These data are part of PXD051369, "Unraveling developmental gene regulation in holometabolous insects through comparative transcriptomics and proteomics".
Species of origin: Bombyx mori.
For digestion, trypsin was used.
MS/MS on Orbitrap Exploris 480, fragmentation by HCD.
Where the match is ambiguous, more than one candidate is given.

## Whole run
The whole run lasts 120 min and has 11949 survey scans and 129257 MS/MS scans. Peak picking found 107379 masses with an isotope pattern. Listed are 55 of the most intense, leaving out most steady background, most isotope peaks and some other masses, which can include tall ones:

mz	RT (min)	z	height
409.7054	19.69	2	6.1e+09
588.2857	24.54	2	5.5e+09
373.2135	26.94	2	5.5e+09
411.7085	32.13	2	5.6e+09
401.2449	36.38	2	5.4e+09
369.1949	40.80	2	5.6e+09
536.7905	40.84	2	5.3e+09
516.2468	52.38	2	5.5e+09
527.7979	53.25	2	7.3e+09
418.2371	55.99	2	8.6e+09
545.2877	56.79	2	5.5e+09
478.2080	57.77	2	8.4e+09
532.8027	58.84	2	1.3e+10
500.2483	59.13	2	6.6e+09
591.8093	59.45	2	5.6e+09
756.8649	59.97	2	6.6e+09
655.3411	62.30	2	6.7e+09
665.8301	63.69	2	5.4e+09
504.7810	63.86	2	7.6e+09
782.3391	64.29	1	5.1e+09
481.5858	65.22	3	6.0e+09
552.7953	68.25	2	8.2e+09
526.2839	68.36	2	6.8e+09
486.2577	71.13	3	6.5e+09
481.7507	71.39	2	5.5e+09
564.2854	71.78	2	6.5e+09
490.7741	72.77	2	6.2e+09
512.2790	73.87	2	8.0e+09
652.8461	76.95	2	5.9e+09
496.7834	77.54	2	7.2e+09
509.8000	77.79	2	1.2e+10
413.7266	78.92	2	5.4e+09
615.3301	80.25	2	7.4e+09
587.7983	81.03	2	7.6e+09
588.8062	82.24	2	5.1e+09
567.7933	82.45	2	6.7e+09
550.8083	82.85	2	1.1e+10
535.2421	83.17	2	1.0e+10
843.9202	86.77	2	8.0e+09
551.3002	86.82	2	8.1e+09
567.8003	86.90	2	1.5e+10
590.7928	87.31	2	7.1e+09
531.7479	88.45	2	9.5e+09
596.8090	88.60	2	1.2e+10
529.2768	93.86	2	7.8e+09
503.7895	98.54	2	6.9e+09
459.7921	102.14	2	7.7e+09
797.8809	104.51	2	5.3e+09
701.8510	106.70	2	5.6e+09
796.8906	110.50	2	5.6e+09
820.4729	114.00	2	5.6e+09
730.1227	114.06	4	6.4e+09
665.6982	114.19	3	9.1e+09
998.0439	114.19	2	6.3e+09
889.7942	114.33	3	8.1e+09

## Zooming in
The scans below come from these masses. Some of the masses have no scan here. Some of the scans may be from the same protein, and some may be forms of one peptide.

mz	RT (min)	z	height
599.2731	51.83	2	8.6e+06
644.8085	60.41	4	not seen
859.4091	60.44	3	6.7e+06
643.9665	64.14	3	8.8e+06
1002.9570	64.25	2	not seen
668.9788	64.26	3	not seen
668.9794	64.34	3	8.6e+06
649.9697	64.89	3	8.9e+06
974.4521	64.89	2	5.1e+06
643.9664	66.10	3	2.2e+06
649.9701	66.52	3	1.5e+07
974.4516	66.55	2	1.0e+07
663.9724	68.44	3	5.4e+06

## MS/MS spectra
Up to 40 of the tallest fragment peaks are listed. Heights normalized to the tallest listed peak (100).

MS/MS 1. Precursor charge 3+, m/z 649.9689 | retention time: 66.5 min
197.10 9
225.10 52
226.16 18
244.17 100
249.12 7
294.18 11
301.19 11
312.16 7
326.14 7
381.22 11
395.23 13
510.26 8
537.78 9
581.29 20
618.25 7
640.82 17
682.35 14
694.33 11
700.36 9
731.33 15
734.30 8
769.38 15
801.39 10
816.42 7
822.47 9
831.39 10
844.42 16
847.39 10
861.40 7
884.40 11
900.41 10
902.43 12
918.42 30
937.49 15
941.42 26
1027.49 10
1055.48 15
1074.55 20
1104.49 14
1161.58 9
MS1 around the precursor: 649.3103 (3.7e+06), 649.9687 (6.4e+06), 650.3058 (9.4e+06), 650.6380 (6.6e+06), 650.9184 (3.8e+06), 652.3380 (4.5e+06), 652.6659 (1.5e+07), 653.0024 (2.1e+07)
Ions assigned: {"y2": 294.18, "y3": 395.23, "y4": 510.26, "y5": 581.29, "b6": 618.25, "y6": 682.35, "b7": 731.33, "y7": 769.38, "y14^2": 801.39, "a8": 816.42, "b8": 844.42, "y8": 884.40, "y16^2": 902.43, "y9": 941.42, "y10": 1104.49}
Top candidate: GSSDDRIIYGDSTADTFK (confidence 0.99)

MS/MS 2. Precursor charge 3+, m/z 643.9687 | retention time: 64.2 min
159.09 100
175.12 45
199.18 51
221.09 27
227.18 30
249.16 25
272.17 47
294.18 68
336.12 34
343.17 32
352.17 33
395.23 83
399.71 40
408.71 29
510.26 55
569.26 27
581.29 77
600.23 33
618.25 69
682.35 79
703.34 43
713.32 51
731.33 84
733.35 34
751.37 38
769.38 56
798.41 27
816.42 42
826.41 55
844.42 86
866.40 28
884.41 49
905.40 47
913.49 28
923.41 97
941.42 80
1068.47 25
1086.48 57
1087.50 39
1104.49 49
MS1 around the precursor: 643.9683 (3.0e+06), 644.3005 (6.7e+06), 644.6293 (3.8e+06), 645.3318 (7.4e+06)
Ions assigned: nothing assigned
Top candidate: none found

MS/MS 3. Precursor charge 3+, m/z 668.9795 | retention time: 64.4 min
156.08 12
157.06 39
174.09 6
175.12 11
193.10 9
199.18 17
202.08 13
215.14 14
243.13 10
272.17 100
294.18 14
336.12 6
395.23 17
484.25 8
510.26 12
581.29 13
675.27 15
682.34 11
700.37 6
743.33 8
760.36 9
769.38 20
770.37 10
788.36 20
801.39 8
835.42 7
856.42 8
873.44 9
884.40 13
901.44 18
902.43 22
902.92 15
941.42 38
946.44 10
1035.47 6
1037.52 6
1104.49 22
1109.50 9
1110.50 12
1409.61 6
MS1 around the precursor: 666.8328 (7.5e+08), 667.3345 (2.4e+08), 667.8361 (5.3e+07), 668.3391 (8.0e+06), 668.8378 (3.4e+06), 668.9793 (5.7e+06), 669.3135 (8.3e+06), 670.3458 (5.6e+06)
Compared with scan 1, this peptide measures about 57.03 Da heavier. The peaks in common include scan 1's y5, y6, y7, y8, y9, y10, y14^2 and y16^2. Shifted by that mass: scan 1's b6 to 675.27, b7 to 788.36, b8 to 901.44.
Ions assigned: {"a2": 174.09, "b2": 202.08, "y2": 294.18, "internal-YGD": 336.12, "y3": 395.23, "y4": 510.26, "y5": 581.29, "b6": 675.27, "y6": 682.34, "a7": 760.36, "y7": 769.38, "b7": 788.36, "y14^2": 801.39, "a8": 873.44, "y8": 884.40, "b8": 901.44, "y16^2": 902.43, "y9": 941.42, "y10": 1104.49}
Top candidate: (+57.02)-GSSDDRIIYGDSTADTFK (confidence 0.70); or something unlisted (confidence 0.30)

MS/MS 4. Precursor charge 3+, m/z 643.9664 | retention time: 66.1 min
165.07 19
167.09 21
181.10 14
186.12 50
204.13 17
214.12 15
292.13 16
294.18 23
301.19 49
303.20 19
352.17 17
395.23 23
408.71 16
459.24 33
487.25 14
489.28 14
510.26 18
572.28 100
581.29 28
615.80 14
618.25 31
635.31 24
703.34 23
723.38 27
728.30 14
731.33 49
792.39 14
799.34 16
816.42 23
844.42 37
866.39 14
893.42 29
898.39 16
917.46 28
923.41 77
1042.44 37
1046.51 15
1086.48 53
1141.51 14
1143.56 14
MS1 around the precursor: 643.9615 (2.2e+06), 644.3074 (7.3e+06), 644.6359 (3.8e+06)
Ions assigned: {"y2": 294.18, "y3": 395.23, "y4": 510.26, "y5": 581.29, "b6": 618.25, "a7": 703.34, "b7": 731.33, "y14^2": 792.39, "a8": 816.42, "b8": 844.42, "y8": 866.39, "y16^2": 893.42, "y9": 923.41, "y10": 1086.48}
Top candidate: GSSDDRIIYGD(-18.01)STADTFK (confidence 0.35); or GSSDDRIIYGDST(-18.01)ADTFK (confidence 0.25); or GSSDDRIIYGDS(-18.01)TADTFK (confidence 0.25)
The fragments leave the site open.

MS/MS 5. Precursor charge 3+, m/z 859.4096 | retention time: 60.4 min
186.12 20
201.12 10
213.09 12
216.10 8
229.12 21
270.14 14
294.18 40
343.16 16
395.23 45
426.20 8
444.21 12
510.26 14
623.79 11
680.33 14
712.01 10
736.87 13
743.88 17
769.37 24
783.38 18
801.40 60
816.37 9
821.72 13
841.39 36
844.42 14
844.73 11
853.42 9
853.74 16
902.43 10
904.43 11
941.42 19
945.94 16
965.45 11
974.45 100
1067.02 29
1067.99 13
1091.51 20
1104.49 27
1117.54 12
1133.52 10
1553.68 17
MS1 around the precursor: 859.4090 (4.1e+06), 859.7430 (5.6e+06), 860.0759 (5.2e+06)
Against scan 1, this peptide measures about 628.32 Da heavier. The peaks in common include that scan's y2, y3, y4, y7, y9, y10, y14^2 and y16^2.
Ions assigned: {"a2": 201.12, "internal-NT": 216.10, "b2": 229.12, "y2": 294.18, "b3": 343.16, "y3": 395.23, "b4-H2O": 426.20, "b4": 444.21, "y4": 510.26, "b11^2": 623.79, "b12^2": 680.33, "b13^2": 736.87, "y13^2": 743.88, "y7": 769.37, "y21^3": 783.38, "y14^2": 801.40, "y22^3": 821.72, "precursor-NH3^3": 853.74, "y16^2": 902.43, "b16^2": 904.43, "y9": 941.42, "y17^2": 945.94, "y18-H2O^2": 965.45, "y18^2": 974.45, "y19^2": 1067.02, "b20^2": 1091.51, "y10": 1104.49, "y20^2": 1117.54, "b21-NH3^2": 1133.52}
Top candidate: LDNTK(+57.02)GSSDDRIIYGDSTADTFK (confidence 0.90)

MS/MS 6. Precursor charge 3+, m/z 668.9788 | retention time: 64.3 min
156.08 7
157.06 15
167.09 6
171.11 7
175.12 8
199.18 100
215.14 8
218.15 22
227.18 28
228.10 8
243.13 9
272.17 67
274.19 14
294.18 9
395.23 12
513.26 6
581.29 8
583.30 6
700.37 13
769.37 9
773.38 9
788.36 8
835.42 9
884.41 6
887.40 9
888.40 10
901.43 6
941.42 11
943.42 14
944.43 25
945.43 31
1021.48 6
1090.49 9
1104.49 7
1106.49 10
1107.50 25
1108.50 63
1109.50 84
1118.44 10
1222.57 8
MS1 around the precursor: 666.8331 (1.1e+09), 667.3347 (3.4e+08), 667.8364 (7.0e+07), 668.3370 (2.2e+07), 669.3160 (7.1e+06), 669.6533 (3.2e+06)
Ions assigned: {"y2": 294.18, "y3": 395.23, "y5": 581.29, "y7": 769.37, "b7": 788.36, "y8": 884.41, "b8": 901.43, "y9": 941.42, "y10": 1104.49}
Top candidate: (+57.02)-GSSDDRIIYGDSTADTFK (confidence 0.25); or GSSD(+57.02)DRIIYGDSTADTFK (confidence 0.05); or GSSDD(+57.02)RIIYGDSTADTFK (confidence 0.05); or something unlisted (confidence 0.65)
The fragments leave the site open.

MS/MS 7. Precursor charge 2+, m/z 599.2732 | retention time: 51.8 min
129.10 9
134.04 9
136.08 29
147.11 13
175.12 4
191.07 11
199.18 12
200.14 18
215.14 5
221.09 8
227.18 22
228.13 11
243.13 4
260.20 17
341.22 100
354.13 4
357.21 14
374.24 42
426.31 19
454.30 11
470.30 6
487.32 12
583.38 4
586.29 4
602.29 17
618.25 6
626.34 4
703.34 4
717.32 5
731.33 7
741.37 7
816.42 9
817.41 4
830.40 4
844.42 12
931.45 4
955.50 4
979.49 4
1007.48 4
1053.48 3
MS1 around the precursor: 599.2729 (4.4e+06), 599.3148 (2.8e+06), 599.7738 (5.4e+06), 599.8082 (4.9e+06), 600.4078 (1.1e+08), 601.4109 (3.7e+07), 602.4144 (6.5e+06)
Relative to scan 1, the neutral mass is about 750.35 Da lighter. The peaks in common include scan 1's b6, b7 and b8. Moved by the same mass: scan 1's y8 to 134.04 (y1 here), y9 to 191.07 (y2 here), y10 to 354.13 (y3 here).
Ions assigned: {"y1": 134.04, "Y immonium": 136.08, "y2": 191.07, "y3": 354.13, "b6": 618.25, "a7": 703.34, "b7": 731.33, "a8": 816.42, "b8": 844.42, "a9": 979.49, "b9": 1007.48, "y9": 1053.48}
Top candidate: GSSDDRIIYGD (confidence 0.90)

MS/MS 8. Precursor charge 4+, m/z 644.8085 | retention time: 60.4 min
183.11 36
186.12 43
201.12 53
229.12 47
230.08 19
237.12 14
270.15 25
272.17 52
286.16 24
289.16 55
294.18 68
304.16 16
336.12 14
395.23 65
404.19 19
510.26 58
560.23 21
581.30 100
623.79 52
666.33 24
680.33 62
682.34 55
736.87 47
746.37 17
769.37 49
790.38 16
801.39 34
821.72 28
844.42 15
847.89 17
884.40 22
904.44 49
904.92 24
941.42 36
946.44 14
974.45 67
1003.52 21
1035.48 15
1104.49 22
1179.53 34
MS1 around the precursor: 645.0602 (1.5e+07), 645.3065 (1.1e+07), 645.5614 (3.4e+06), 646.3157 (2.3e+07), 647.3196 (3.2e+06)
Same neutral mass as scan 5, at another charge and at about the same time. The peaks in common include that scan's y3, y4, y7, y9, y10, y14^2, y18^2 and y22^3.
Ions assigned: {"a2": 201.12, "b2": 229.12, "internal-DN": 230.08, "y2": 294.18, "internal-YGD": 336.12, "y3": 395.23, "y4": 510.26, "y5": 581.30, "b11^2": 623.79, "b12^2": 680.33, "y6": 682.34, "b13^2": 736.87, "y7": 769.37, "y14^2": 801.39, "y22^3": 821.72, "y8": 884.40, "y9": 941.42, "y18^2": 974.45, "y10": 1104.49}
Top candidate: LDNTK(+57.02)GSSDDRIIYGDSTADTFK (confidence 0.60); or something unlisted (confidence 0.40)

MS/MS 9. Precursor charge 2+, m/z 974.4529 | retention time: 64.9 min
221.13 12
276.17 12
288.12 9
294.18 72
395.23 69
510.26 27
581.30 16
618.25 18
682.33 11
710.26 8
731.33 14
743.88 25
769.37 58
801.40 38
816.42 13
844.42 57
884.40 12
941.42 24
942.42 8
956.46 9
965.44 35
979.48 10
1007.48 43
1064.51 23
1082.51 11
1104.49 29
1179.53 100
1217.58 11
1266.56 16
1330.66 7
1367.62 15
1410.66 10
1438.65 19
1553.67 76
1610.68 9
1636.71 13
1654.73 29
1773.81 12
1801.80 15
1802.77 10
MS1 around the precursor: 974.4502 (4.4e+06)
The same neutral mass as scan 1, in a different charge state, but 2 min earlier. Shared peaks include that scan's y3, y4, y5, y7, y8, y9, y10 and y14^2.
Ions assigned: {"y2-H2O": 276.17, "internal-TAD": 288.12, "y2": 294.18, "y3": 395.23, "y4": 510.26, "y5": 581.30, "b6": 618.25, "b7": 731.33, "y13^2": 743.88, "y7": 769.37, "y14^2": 801.40, "a8": 816.42, "b8": 844.42, "y8": 884.40, "y9": 941.42, "precursor-H2O^2": 965.44, "b9": 1007.48, "b10": 1064.51, "y10": 1104.49, "b11": 1179.53, "y11": 1217.58, "b12": 1266.56, "y12": 1330.66, "b13": 1367.62, "a14": 1410.66, "b14": 1438.65, "b15": 1553.67, "b16-H2O": 1636.71, "b16": 1654.73, "b17": 1801.80}
Top candidate: GSSDDRIIYGDSTADTFK (confidence 0.99)

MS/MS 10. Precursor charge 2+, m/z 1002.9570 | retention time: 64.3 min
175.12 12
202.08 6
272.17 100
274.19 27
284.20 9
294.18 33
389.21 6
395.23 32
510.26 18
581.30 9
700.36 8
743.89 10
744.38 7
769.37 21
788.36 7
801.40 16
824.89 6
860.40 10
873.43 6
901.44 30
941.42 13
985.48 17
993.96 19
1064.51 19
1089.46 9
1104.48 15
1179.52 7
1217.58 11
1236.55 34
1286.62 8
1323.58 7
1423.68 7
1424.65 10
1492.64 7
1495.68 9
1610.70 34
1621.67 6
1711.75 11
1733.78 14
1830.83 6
Compared with scan 9, this peptide measures about 57.01 Da heavier. Shared peaks include scan 9's y4, y5, y7, y9, y10, y11, y13^2 and y14^2. Moved by the same mass: scan 9's b7 to 788.36, b8 to 901.44, b9 to 1064.51, b11 to 1236.55, b12 to 1323.58.
Ions assigned: {"b2": 202.08, "y2": 294.18, "y3": 395.23, "y4": 510.26, "y5": 581.30, "y13^2": 743.89, "y7": 769.37, "b7": 788.36, "y14^2": 801.40, "b8": 901.44, "y9": 941.42, "precursor-H2O^2": 993.96, "b9": 1064.51, "y10": 1104.48, "y11": 1217.58, "b11": 1236.55, "b12": 1323.58, "b13": 1424.65, "b14": 1495.68, "b15": 1610.70, "b16": 1711.75}
Top candidate: (+57.02)-GSSDDRIIYGDSTADTFK (confidence 0.65); or something unlisted (confidence 0.35)

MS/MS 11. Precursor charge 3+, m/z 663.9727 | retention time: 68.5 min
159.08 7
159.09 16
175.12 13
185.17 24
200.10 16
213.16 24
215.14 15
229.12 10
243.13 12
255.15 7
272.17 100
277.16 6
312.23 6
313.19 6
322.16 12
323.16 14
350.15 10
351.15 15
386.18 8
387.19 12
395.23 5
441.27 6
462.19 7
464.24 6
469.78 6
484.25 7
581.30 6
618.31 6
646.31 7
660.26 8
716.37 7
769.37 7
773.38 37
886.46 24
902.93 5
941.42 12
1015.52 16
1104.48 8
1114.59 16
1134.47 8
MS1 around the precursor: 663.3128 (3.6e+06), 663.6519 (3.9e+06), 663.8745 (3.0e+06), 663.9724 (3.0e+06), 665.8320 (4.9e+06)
Ions assigned: {"a2": 159.08, "y2-NH3": 277.16, "y3": 395.23, "y5": 581.30, "b6": 660.26, "y7": 769.37, "y9": 941.42, "y10": 1104.48}
Top candidate: (+42.01)-GSSDDRIIYGDSTADTFK (confidence 0.35); or something unlisted (confidence 0.65)

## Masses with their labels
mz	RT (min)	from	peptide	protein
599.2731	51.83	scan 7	GSSDDRIIYGD	Low molecular mass lipoprotein PBMHP-6 (P09334)
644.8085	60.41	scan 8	LDNTK(+57.02)GSSDDRIIYGDSTADTFK (uncertain)	Low molecular mass lipoprotein PBMHP-6 (P09334), if the peptide is right
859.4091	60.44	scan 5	LDNTK(+57.02)GSSDDRIIYGDSTADTFK	Low molecular mass lipoprotein PBMHP-6 (P09334)
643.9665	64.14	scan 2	unknown	-
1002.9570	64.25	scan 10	(+57.02)-GSSDDRIIYGDSTADTFK (uncertain)	Low molecular mass lipoprotein PBMHP-6 (P09334), if the peptide is right
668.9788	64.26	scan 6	(+57.02)-GSSDDRIIYGDSTADTFK (only a guess)	Low molecular mass lipoprotein PBMHP-6 (P09334), if the peptide is right
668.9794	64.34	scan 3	(+57.02)-GSSDDRIIYGDSTADTFK (uncertain)	Low molecular mass lipoprotein PBMHP-6 (P09334), if the peptide is right
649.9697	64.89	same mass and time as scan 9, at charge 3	GSSDDRIIYGDSTADTFK	Low molecular mass lipoprotein PBMHP-6 (P09334)
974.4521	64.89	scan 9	GSSDDRIIYGDSTADTFK	Low molecular mass lipoprotein PBMHP-6 (P09334)
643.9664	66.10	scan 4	GSSDDRIIYGD(-18.01)STADTFK (site uncertain)	Low molecular mass lipoprotein PBMHP-6 (P09334)
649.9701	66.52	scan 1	GSSDDRIIYGDSTADTFK	Low molecular mass lipoprotein PBMHP-6 (P09334)
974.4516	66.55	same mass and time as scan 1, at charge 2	GSSDDRIIYGDSTADTFK	Low molecular mass lipoprotein PBMHP-6 (P09334)
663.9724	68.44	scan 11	(+42.01)-GSSDDRIIYGDSTADTFK (only a guess)	Low molecular mass lipoprotein PBMHP-6 (P09334), if the peptide is right

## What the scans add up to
- Scans 1, 4, 5, 7 and 9: 3 peptides of Low molecular mass lipoprotein PBMHP-6 (P09334). These scans cover residues 172-194 of its 256 residues. Scans 3, 6, 8, 10 and 11 may belong here too.